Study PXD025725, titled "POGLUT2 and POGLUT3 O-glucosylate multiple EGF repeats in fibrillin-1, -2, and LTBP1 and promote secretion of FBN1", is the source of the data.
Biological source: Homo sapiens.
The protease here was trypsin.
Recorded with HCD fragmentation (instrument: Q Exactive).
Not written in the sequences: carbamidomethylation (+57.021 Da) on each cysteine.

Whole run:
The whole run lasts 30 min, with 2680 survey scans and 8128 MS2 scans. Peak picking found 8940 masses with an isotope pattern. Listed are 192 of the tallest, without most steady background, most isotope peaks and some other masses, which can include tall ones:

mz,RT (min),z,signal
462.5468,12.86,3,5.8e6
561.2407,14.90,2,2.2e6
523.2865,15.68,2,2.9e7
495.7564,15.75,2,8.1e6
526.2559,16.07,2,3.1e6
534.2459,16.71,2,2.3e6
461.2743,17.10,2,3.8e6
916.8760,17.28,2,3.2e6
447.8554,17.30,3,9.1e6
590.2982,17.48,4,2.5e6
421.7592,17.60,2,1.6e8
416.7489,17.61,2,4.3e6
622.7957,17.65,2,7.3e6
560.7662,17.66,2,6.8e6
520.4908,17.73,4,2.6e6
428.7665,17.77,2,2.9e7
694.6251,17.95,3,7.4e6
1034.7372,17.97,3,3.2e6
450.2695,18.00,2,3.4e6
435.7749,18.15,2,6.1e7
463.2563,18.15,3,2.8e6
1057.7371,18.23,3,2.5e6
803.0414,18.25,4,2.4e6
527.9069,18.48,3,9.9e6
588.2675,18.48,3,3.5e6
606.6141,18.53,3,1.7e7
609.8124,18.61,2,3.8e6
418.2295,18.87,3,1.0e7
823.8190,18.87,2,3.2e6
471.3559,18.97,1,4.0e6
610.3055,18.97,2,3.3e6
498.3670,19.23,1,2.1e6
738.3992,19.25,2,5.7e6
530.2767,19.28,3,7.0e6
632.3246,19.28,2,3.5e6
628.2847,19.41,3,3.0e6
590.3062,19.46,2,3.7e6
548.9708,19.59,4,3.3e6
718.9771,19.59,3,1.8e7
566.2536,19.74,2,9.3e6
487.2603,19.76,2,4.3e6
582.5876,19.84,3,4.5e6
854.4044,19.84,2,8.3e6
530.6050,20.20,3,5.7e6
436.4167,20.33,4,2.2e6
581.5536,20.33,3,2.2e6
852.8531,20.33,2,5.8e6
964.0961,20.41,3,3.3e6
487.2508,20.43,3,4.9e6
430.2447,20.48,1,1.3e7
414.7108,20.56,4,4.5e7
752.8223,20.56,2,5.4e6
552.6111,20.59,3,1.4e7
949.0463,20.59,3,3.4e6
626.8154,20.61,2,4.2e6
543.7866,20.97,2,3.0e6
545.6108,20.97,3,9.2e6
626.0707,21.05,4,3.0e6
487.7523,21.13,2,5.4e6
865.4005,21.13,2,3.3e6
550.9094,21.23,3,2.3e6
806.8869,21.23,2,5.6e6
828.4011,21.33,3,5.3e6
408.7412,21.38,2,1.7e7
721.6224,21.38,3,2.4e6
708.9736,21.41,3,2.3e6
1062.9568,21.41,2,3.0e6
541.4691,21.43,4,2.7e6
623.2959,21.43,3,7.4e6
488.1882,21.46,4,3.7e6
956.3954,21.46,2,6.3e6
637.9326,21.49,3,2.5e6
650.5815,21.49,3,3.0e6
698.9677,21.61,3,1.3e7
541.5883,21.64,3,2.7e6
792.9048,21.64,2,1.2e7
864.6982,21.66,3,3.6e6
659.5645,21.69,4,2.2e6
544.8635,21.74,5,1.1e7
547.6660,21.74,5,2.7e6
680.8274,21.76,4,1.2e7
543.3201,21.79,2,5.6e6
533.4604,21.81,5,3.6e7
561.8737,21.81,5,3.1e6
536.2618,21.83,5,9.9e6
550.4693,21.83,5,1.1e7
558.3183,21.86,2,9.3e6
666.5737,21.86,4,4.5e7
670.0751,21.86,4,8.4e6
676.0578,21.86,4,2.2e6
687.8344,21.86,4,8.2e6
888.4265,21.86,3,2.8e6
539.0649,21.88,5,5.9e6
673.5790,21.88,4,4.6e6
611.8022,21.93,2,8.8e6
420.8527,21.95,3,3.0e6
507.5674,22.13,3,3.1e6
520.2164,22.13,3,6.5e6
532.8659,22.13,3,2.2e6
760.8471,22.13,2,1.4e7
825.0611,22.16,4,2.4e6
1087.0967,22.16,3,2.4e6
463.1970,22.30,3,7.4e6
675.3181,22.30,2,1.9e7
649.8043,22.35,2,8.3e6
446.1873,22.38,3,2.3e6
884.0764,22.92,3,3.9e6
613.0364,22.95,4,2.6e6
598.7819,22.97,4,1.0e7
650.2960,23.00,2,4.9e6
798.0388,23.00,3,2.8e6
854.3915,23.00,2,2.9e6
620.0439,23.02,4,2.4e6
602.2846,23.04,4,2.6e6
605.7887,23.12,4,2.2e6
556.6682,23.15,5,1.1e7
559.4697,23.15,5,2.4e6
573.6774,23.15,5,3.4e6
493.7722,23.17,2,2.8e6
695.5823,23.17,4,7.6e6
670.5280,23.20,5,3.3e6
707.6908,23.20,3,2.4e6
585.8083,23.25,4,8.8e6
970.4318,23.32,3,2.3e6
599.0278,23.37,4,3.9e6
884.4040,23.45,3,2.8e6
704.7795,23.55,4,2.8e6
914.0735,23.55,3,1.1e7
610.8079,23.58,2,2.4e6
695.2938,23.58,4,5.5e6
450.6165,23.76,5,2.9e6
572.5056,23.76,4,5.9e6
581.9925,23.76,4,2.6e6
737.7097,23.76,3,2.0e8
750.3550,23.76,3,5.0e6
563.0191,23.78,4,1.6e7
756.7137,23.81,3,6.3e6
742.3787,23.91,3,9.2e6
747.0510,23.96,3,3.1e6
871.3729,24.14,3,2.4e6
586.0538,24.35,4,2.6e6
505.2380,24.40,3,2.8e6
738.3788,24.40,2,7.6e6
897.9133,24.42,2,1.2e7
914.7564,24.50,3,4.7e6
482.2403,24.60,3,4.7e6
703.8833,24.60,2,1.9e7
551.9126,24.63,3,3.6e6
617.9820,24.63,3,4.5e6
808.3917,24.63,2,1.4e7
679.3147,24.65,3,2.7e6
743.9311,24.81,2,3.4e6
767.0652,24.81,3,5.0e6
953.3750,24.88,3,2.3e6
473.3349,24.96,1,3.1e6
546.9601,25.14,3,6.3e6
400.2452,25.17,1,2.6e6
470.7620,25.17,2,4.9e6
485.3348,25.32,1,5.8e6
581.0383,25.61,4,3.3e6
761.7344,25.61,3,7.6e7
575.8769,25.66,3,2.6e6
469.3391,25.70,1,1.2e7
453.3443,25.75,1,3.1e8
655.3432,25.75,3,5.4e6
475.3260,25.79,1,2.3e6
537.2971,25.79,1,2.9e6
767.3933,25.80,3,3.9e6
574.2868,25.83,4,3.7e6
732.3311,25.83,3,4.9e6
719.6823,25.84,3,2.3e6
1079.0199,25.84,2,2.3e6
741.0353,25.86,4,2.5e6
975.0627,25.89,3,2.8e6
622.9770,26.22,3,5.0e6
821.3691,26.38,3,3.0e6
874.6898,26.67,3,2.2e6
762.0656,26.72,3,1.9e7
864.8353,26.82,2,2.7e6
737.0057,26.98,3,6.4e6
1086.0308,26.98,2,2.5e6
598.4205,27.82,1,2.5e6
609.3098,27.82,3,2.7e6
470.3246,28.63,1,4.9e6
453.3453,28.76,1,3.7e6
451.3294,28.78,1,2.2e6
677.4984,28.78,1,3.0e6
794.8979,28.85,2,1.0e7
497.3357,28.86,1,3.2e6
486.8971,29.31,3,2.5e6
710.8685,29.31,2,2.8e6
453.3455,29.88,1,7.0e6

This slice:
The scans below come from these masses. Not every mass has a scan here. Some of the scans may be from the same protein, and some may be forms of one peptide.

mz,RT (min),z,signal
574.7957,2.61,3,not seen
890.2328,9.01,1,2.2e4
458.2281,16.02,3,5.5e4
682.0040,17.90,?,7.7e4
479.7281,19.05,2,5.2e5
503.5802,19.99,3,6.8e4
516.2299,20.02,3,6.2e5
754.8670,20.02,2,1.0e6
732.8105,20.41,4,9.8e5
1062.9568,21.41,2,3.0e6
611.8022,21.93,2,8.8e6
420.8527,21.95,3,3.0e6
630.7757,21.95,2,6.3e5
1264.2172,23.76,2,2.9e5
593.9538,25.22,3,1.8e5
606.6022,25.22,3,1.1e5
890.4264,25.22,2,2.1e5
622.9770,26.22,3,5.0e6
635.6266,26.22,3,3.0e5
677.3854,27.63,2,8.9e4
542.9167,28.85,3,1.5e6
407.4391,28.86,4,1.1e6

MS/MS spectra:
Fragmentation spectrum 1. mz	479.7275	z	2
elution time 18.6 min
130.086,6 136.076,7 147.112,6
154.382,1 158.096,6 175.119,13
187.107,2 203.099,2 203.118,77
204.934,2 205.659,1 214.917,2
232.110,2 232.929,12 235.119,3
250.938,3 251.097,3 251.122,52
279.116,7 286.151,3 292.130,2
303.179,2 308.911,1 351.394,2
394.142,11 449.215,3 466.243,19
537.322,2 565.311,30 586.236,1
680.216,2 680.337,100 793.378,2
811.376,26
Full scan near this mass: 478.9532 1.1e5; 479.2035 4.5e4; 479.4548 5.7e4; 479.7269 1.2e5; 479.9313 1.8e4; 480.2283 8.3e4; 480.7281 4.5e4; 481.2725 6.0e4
Annotated peaks: 175.119: y1, 303.179: y2, 466.243: y3, 565.311: y4, 680.337: y5, 811.376: y6, 279.116: b2, 394.142: b3, 286.151: y2-NH3, 449.215: y3-NH3, 793.378: y6-H2O, 251.122: a2, 292.130: int YQ, 136.076: imm(Y)
Candidate: FMDVYQR - 0.99
Protein: Vascular endothelial growth factor A, long form (VEGFA, P15692)

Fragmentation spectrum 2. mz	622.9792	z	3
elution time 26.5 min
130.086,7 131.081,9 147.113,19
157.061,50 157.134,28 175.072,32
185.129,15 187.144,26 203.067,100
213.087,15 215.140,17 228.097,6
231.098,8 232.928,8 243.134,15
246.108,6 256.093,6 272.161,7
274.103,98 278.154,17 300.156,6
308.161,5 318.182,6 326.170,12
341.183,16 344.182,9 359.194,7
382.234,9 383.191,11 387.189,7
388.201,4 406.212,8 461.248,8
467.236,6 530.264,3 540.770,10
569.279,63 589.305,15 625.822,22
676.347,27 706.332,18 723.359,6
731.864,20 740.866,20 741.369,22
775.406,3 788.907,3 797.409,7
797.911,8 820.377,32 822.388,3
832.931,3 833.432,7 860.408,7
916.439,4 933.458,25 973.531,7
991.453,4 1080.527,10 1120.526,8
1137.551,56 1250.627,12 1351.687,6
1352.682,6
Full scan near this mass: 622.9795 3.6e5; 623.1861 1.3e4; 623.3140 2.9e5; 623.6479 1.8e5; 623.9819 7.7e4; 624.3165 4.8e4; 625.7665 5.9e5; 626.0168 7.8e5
Annotated peaks: 147.113: y1, 278.154: y2, 406.212: y3, 569.279: y4, 706.332: y5, 820.377: y6, 933.458: y7, 467.236: y7(2+), 1080.527: y8, 540.770: y8(2+), 1137.551: y9, 1250.627: y10, 625.822: y10(2+), 1351.687: y11, 676.347: y11(2+), 740.866: y12(2+), 797.409: y13(2+), 832.931: y14(2+), 203.067: b2, 274.103: b3, 387.189: b4, 130.086: y1-NH3, 388.201: y3-H2O, 1120.526: y9-NH3, 731.864: y12-H2O(2+), 256.093: b3-H2O, 916.439: b9-H2O, 175.072: a2, 246.108: a3, 359.194: a4, 157.134: int AL-CO, 185.129: int AL, 187.144: int TL-CO, 213.087: int ET-H2O, 215.140: int TL, 231.098: int ET, 243.134: int LE, 272.161: int TLG, 300.156: int DAL, 318.182: int LGF, 326.170: int LET-H2O, 344.182: int LET, 741.369: y12(2+)+i, 797.911: y13(2+)+i, 1352.682: y11+i
Candidate: SDALETLGFLNHYQMK - 0.90
Protein: Heterogeneous nuclear ribonucleoprotein L (HNRNPL, P14866)

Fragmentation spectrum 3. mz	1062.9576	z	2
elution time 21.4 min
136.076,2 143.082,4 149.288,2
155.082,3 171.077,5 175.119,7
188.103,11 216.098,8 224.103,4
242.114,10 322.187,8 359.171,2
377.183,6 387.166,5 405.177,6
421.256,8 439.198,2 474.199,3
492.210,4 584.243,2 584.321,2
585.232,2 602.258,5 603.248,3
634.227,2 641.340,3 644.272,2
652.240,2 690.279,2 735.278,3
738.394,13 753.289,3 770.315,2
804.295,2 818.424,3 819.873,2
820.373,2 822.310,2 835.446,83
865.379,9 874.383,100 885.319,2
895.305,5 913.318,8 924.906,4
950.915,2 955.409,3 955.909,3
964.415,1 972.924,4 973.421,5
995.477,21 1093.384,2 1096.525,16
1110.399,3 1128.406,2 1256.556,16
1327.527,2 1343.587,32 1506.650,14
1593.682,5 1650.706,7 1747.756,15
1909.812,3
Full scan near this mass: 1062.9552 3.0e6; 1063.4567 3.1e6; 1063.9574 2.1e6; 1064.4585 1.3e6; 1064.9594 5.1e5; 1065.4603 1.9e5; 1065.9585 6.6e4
Annotated peaks: 175.119: y1, 377.183: y3, 492.210: y4, 1747.756: b16, 874.383: b16(2+), 359.171: y3-H2O, 474.199: y4-H2O, 603.248: y5-H2O, 865.379: b16-H2O(2+)
Candidate: GLKMEEEGTEDNGLEDDSR picked at isotope +1 - 0.35
Protein: Scaffold attachment factor B2 (SAFB2, Q14151), if the peptide is right

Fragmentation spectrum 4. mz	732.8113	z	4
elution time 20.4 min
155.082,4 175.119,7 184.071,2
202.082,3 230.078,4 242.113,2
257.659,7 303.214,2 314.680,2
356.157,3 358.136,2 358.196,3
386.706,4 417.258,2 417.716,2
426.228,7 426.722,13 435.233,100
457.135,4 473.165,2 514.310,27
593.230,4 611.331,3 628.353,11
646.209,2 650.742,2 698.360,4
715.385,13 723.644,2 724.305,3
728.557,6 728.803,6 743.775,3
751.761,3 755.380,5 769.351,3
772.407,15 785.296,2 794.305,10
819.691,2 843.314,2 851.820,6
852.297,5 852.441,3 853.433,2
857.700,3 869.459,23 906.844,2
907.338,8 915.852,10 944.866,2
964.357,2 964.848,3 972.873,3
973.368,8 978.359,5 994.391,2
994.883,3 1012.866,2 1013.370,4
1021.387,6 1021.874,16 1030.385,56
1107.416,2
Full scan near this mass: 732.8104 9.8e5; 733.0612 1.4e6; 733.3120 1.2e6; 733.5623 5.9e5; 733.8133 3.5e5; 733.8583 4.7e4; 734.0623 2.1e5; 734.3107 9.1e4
Annotated peaks: 175.119: y1, 303.214: y2, 417.258: y3, 514.310: y4, 257.659: y4(2+), 628.353: y5, 314.680: y5(2+), 715.385: y6, 358.196: y6(2+), 772.407: y7, 386.706: y7(2+), 869.459: y8, 435.233: y8(2+), 723.644: y20(3+), 857.700: y23(3+), 230.078: b2, 358.136: b3, 473.165: b4, 611.331: y5-NH3, 698.360: y6-NH3, 755.380: y7-NH3, 852.441: y8-NH3, 426.228: y8-H2O(2+), 426.722: y8-NH3(2+), 202.082: a2, 728.557: precursor-NH3(4+), 155.082: int PG, 242.113: int PGS, 356.157: int PGSN, 728.803: precursor-NH3(4+)+i
Candidate: NDQDTWDYTNPNLSGQGDPGSNPNKR, carrying a potassium ion in place of a proton (+37.956 Da) at an undetermined site - 0.40
Protein: Heterogeneous nuclear ribonucleoprotein L (HNRNPL, P14866), if the peptide is right

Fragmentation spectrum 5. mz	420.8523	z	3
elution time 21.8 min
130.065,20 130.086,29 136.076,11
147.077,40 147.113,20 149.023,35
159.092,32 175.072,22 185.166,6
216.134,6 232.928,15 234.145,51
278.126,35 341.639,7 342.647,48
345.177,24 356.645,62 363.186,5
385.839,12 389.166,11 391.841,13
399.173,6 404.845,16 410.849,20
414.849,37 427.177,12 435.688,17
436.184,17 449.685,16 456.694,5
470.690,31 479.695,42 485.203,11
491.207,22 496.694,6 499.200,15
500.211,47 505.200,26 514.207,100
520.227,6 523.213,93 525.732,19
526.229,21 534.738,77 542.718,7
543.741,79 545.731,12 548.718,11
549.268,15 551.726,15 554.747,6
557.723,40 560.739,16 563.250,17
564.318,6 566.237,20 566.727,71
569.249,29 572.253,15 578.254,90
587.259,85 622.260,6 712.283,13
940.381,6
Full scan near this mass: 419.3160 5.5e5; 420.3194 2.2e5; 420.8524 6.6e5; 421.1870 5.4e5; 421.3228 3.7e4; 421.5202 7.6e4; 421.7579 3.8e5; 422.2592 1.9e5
Annotated peaks: 147.113: y1, 234.145: y2, 363.186: y3, 549.268: y4, 543.741: y9(2+), 587.259: y10(2+), 391.841: y10(3+), 175.072: b2, 712.283: b7, 130.086: y1-NH3, 216.134: y2-H2O, 345.177: y3-H2O, 534.738: y9-H2O(2+), 578.254: y10-H2O(2+), 147.077: a2, 414.849: precursor-H2O(3+), 159.092: imm(W)
Candidate: SSSGLLEWESK + a calcium ion in place of two protons (+37.947 Da) (site open) - 0.90
Protein: Heterogeneous nuclear ribonucleoprotein L (HNRNPL, P14866)

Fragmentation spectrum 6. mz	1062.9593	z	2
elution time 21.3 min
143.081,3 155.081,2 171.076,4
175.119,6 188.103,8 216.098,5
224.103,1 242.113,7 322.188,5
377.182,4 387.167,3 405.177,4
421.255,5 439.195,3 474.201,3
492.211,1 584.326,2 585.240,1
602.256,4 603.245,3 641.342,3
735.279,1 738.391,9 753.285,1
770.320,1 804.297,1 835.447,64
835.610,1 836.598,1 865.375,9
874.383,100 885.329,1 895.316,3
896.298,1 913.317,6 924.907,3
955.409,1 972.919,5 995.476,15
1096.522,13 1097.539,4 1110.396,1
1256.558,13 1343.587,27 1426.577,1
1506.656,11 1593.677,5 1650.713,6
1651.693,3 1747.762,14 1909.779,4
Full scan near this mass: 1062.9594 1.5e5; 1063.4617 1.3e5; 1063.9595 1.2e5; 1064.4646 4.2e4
Annotated peaks: no assignments
Candidate: unknown

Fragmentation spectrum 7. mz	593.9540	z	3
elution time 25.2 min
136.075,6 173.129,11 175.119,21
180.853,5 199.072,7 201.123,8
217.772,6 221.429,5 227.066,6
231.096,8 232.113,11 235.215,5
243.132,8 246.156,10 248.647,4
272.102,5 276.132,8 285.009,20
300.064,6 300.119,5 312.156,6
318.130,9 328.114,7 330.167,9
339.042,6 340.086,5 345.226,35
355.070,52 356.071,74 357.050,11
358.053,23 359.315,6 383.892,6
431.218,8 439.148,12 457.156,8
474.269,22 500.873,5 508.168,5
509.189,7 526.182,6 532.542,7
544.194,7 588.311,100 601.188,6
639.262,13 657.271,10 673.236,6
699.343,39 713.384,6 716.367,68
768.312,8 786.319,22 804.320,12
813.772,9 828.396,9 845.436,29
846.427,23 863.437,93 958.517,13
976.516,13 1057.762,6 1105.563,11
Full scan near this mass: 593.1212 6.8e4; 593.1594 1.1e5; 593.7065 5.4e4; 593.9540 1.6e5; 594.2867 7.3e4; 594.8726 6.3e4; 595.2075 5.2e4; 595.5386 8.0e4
Annotated peaks: 175.119: y1, 246.156: y2, 345.226: y3, 474.269: y4, 588.311: y5, 716.367: y6, 863.437: y7, 976.516: y8, 1105.563: y9, 804.320: b7, 699.343: y6-NH3, 845.436: y7-H2O, 958.517: y8-H2O, 227.066: b2-H2O, 328.114: b3-H2O, 457.156: b4-H2O, 544.194: b5-H2O, 657.271: b6-H2O, 786.319: b7-H2O, 318.130: a3, 173.129: int SL-CO, 201.123: int SL, 231.096: int TE, 243.132: int LE, 276.132: int FQ, 312.156: int ESL-H2O, 330.167: int ESL
Candidate: EDTESLEIFQNEVAR - 0.99
Protein: Endoplasmic reticulum resident protein 44 (ERP44, Q9BS26)

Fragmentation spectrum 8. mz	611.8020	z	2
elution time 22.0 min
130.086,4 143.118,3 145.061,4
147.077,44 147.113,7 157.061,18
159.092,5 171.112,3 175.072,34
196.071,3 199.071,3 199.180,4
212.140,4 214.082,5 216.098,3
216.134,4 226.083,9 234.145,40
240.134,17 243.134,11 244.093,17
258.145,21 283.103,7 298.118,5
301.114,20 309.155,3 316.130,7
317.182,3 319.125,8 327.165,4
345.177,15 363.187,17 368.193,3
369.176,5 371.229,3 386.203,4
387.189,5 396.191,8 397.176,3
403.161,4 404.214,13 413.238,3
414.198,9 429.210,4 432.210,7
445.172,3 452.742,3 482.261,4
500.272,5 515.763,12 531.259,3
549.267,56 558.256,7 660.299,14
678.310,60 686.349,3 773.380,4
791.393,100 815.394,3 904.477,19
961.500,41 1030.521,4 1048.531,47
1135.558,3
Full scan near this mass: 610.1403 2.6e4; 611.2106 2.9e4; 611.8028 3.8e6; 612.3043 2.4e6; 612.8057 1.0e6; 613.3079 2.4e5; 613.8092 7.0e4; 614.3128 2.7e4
Compared with scan 5, this peptide measures about 37.95 Da lighter. Recurring here: scan 5's b2, y1, y2, y3 and y4.
Annotated peaks: 147.113: y1, 234.145: y2, 363.187: y3, 549.267: y4, 678.310: y5, 791.393: y6, 904.477: y7, 452.742: y7(2+), 961.500: y8, 1048.531: y9, 1135.558: y10, 175.072: b2, 319.125: b4, 432.210: b5, 130.086: y1-NH3, 216.134: y2-H2O, 345.177: y3-H2O, 531.259: y4-H2O, 660.299: y5-H2O, 773.380: y6-H2O, 1030.521: y9-H2O, 515.763: y9-H2O(2+), 157.061: b2-H2O, 244.093: b3-H2O, 301.114: b4-H2O, 414.198: b5-H2O, 147.077: a2, 404.214: a5, 143.118: int GL-CO, 145.061: int SG, 171.112: int GL, 240.134: int SGL-H2O, 243.134: int LE, 258.145: int SGL, 298.118: int EW-H2O, 316.130: int EW, 371.229: int SGLL, 403.161: int WES, 413.238: int GLLE, 429.210: int LEW, 445.172: int EWE, 558.256: int LEWE, 159.092: imm(W)
Candidate: SSSGLLEWESK - 0.99
Protein: Heterogeneous nuclear ribonucleoprotein L (HNRNPL, P14866)

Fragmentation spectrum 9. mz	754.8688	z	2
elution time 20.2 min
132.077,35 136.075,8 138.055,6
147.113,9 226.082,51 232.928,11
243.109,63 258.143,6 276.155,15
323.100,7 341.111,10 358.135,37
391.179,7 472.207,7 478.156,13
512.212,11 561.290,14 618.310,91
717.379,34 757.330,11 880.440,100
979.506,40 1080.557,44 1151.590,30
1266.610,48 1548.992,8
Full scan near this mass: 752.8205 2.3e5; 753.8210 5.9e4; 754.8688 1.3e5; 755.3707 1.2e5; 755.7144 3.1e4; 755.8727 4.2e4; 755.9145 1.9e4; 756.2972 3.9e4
Annotated peaks: 147.113: y1, 276.155: y2, 391.179: y3, 561.290: y5, 618.310: y6, 717.379: y7, 880.440: y8, 979.506: y9, 1080.557: y10, 1151.590: y11, 1266.610: y12, 243.109: b2, 358.135: b3, 258.143: y2-H2O, 226.082: b2-NH3, 341.111: b3-NH3, 512.212: b5-H2O, 136.075: imm(Y)
Candidate: NQDATVYVGGLDEK - 0.99
Protein: Splicing factor 3B subunit 4 (SF3B4, Q15427)

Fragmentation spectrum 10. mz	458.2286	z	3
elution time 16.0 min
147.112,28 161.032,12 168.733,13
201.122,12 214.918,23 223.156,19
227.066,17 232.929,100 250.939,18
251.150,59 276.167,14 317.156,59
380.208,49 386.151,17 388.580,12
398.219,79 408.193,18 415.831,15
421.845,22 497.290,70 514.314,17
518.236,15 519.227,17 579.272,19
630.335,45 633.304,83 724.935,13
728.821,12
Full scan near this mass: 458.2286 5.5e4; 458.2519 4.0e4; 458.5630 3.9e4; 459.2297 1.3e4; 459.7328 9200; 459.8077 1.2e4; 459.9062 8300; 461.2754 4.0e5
Annotated peaks: 147.112: y1, 408.193: y3, 633.304: y5, 317.156: y5(2+), 251.150: b2, 398.219: b3, 497.290: b4, 518.236: y4-H2O, 519.227: y4-NH3, 380.208: b3-H2O, 223.156: a2
Candidate: HLFVQDPQTCK - 0.99
Protein: Vascular endothelial growth factor A, long form (VEGFA, P15692)

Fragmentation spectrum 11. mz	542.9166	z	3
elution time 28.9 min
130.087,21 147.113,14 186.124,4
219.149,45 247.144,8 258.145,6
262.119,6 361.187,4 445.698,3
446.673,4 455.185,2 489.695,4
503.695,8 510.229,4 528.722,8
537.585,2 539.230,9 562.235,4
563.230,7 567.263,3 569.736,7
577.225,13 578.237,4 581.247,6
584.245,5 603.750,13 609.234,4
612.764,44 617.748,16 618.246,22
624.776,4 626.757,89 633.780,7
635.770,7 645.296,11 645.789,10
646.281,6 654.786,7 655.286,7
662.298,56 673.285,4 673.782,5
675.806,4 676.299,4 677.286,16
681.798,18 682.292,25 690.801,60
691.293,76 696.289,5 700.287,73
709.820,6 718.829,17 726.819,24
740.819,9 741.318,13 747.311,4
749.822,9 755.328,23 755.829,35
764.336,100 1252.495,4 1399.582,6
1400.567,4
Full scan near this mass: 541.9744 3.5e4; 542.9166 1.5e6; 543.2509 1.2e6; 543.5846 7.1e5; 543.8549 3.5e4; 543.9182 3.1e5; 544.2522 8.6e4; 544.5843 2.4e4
Annotated peaks: 147.113: y1, 633.780: y10(2+), 690.801: y11(2+), 764.336: y12(2+), 247.144: b2, 361.187: b3, 130.087: y1-NH3, 624.776: y10-H2O(2+), 681.798: y11-H2O(2+), 682.292: y11-NH3(2+), 755.328: y12-H2O(2+), 755.829: y12-NH3(2+), 219.149: a2
Candidate: VFNVFCLYGNVEK plus a calcium ion in place of two protons (+37.947 Da), site not determined - 0.90
Protein: Heterogeneous nuclear ribonucleoprotein L (HNRNPL, P14866)

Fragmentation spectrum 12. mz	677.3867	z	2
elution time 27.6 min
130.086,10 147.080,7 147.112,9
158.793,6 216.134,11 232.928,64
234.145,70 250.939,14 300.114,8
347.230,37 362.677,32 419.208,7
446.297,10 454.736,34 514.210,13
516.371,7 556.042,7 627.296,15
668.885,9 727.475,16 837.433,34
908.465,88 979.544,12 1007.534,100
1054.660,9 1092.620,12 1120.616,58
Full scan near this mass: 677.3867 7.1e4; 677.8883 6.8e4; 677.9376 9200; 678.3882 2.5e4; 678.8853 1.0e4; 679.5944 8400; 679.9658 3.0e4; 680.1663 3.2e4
Annotated peaks: 147.112: y1, 234.145: y2, 347.230: y3, 1007.534: b8, 1120.616: b9, 130.086: y1-NH3, 216.134: y2-H2O, 979.544: a8, 668.885: precursor-NH3(2+)
Candidate: HLPYDRPKLSK - 0.90
Protein: Apoptosis-inducing factor 3 (AIFM3, Q96NN9)

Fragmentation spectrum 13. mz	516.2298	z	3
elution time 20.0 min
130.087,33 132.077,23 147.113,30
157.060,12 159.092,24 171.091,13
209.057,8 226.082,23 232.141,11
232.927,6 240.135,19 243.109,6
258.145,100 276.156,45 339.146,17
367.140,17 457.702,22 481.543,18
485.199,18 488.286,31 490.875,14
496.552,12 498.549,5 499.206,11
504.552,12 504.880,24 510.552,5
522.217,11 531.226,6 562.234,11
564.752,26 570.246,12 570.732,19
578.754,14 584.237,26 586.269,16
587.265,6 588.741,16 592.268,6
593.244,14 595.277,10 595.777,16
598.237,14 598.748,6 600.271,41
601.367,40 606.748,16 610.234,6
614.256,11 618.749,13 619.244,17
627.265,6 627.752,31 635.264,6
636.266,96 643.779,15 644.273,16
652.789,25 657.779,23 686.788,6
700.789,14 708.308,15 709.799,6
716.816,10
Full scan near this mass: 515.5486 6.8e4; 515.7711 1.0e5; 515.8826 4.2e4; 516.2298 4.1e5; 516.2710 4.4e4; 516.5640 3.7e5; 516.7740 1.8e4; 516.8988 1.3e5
Annotated peaks: 147.113: y1, 276.156: y2, 595.277: y11(2+), 652.789: y12(2+), 716.816: y13(2+), 243.109: b2, 130.087: y1-NH3, 258.145: y2-H2O, 586.269: y11-H2O(2+), 643.779: y12-H2O(2+), 644.273: y12-NH3(2+), 708.308: y13-NH3(2+), 226.082: b2-NH3, 510.552: precursor-NH3(3+)
Candidate: NQDATVYVGGLDEK with a calcium ion in place of two protons (+37.947 Da); the site is not settled - 0.40
Protein: Splicing factor 3B subunit 4 (SF3B4, Q15427), if the peptide is right

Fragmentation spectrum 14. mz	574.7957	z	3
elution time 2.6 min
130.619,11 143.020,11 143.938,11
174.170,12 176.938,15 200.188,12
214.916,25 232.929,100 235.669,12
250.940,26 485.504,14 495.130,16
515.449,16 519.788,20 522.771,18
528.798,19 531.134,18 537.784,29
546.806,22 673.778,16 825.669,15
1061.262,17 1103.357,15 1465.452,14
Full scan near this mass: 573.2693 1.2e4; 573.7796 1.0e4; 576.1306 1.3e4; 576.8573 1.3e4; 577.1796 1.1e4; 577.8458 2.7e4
Annotated peaks: no assignments
Candidate: no reliable match

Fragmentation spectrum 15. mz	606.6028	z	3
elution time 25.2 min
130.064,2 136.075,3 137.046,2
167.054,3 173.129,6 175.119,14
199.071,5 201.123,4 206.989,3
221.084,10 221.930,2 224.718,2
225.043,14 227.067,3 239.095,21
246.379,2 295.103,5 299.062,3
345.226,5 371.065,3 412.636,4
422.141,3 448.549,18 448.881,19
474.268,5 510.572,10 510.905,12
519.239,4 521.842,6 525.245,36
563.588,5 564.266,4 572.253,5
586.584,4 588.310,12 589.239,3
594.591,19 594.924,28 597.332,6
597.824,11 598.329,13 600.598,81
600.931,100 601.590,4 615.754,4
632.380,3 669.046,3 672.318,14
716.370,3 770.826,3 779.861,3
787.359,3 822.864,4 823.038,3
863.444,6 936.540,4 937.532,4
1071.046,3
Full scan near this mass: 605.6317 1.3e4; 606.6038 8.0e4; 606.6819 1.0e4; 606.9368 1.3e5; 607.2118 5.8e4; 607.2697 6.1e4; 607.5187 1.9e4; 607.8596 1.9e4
Relative to scan 7, the neutral mass is about 37.95 Da heavier. Recurring here: that scan's y1, y3, y4, y5, y6 and y7.
Annotated peaks: 175.119: y1, 345.226: y3, 474.268: y4, 588.310: y5, 716.370: y6, 863.444: y7, 672.318: y11(2+), 787.359: y13(2+), 525.245: y13(3+), 563.588: y14(3+), 227.067: b2-H2O, 600.598: precursor-H2O(3+), 600.931: precursor-NH3(3+), 173.129: int SL-CO, 201.123: int SL
Candidate: EDTESLEIFQNEVAR and a calcium ion in place of two protons (+37.947 Da), position not fixed by the fragments - 0.75
Protein: Endoplasmic reticulum resident protein 44 (ERP44, Q9BS26), if the peptide is right

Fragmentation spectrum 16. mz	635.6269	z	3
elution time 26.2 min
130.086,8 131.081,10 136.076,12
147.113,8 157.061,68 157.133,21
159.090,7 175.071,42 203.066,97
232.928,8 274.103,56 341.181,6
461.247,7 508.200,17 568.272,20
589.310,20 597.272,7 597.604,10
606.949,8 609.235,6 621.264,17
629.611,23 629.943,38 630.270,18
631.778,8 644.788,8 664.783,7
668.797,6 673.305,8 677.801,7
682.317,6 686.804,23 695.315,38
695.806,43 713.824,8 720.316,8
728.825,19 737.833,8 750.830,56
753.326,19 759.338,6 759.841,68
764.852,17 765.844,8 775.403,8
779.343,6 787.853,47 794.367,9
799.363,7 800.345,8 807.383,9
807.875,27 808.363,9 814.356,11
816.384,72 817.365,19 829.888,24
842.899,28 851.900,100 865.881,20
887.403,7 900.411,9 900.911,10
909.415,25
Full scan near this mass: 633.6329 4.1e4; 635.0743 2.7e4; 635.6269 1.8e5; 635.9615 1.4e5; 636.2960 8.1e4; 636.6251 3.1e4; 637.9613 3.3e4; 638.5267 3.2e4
Annotated peaks: no assignments
Candidate: no reliable match

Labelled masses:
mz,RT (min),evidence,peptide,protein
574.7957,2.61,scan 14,unlabelled,-
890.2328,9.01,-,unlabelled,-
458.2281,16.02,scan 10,HLFVQDPQTCK,VEGFA
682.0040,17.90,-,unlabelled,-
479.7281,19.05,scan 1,FMDVYQR,VEGFA
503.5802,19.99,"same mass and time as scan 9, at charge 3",NQDATVYVGGLDEK,SF3B4
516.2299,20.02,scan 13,NQDATVYVGGLDEK with a calcium ion in place of two protons (+37.947 Da) (unlocalised) (only a guess),"SF3B4, if the peptide is right"
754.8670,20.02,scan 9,NQDATVYVGGLDEK,SF3B4
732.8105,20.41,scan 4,"NDQDTWDYTNPNLSGQGDPGSNPNKR and a potassium ion in place of a proton (+37.956 Da), position not fixed by the fragments (only a guess)","HNRNPL, if the peptide is right"
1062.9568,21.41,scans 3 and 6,GLKMEEEGTEDNGLEDDSR picked at isotope +1 (only a guess),"SAFB2, if the peptide is right"
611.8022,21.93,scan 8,SSSGLLEWESK,HNRNPL
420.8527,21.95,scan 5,SSSGLLEWESK with a calcium ion in place of two protons (+37.947 Da) (unlocalised),HNRNPL
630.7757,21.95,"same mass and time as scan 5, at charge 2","SSSGLLEWESK, carrying a calcium ion in place of two protons (+37.947 Da) at an undetermined site",HNRNPL
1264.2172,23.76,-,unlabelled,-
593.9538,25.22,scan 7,EDTESLEIFQNEVAR,ERP44
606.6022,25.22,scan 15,EDTESLEIFQNEVAR + a calcium ion in place of two protons (+37.947 Da) (site open) (uncertain),"ERP44, if the peptide is right"
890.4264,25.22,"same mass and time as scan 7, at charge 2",EDTESLEIFQNEVAR,ERP44
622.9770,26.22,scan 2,SDALETLGFLNHYQMK,HNRNPL
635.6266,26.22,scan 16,unlabelled,-
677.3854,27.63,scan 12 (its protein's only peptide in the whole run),HLPYDRPKLSK,AIFM3 (rests on one peptide)
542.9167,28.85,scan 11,"VFNVFCLYGNVEK plus a calcium ion in place of two protons (+37.947 Da), site not determined",HNRNPL
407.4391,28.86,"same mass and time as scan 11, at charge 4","VFNVFCLYGNVEK, carrying a calcium ion in place of two protons (+37.947 Da) at an undetermined site",HNRNPL

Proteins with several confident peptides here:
- Scans 1 and 10: 2 peptides of Vascular endothelial growth factor A, long form (VEGFA, P15692). These scans cover residues 223-229 and 356-366 of its 395 residues.
- Scans 2, 5, 8 and 11: 3 peptides of Heterogeneous nuclear ribonucleoprotein L (HNRNPL, P14866). These scans cover residues 399-411 and 542-568 of its 589 residues. Scan 4 may belong here too.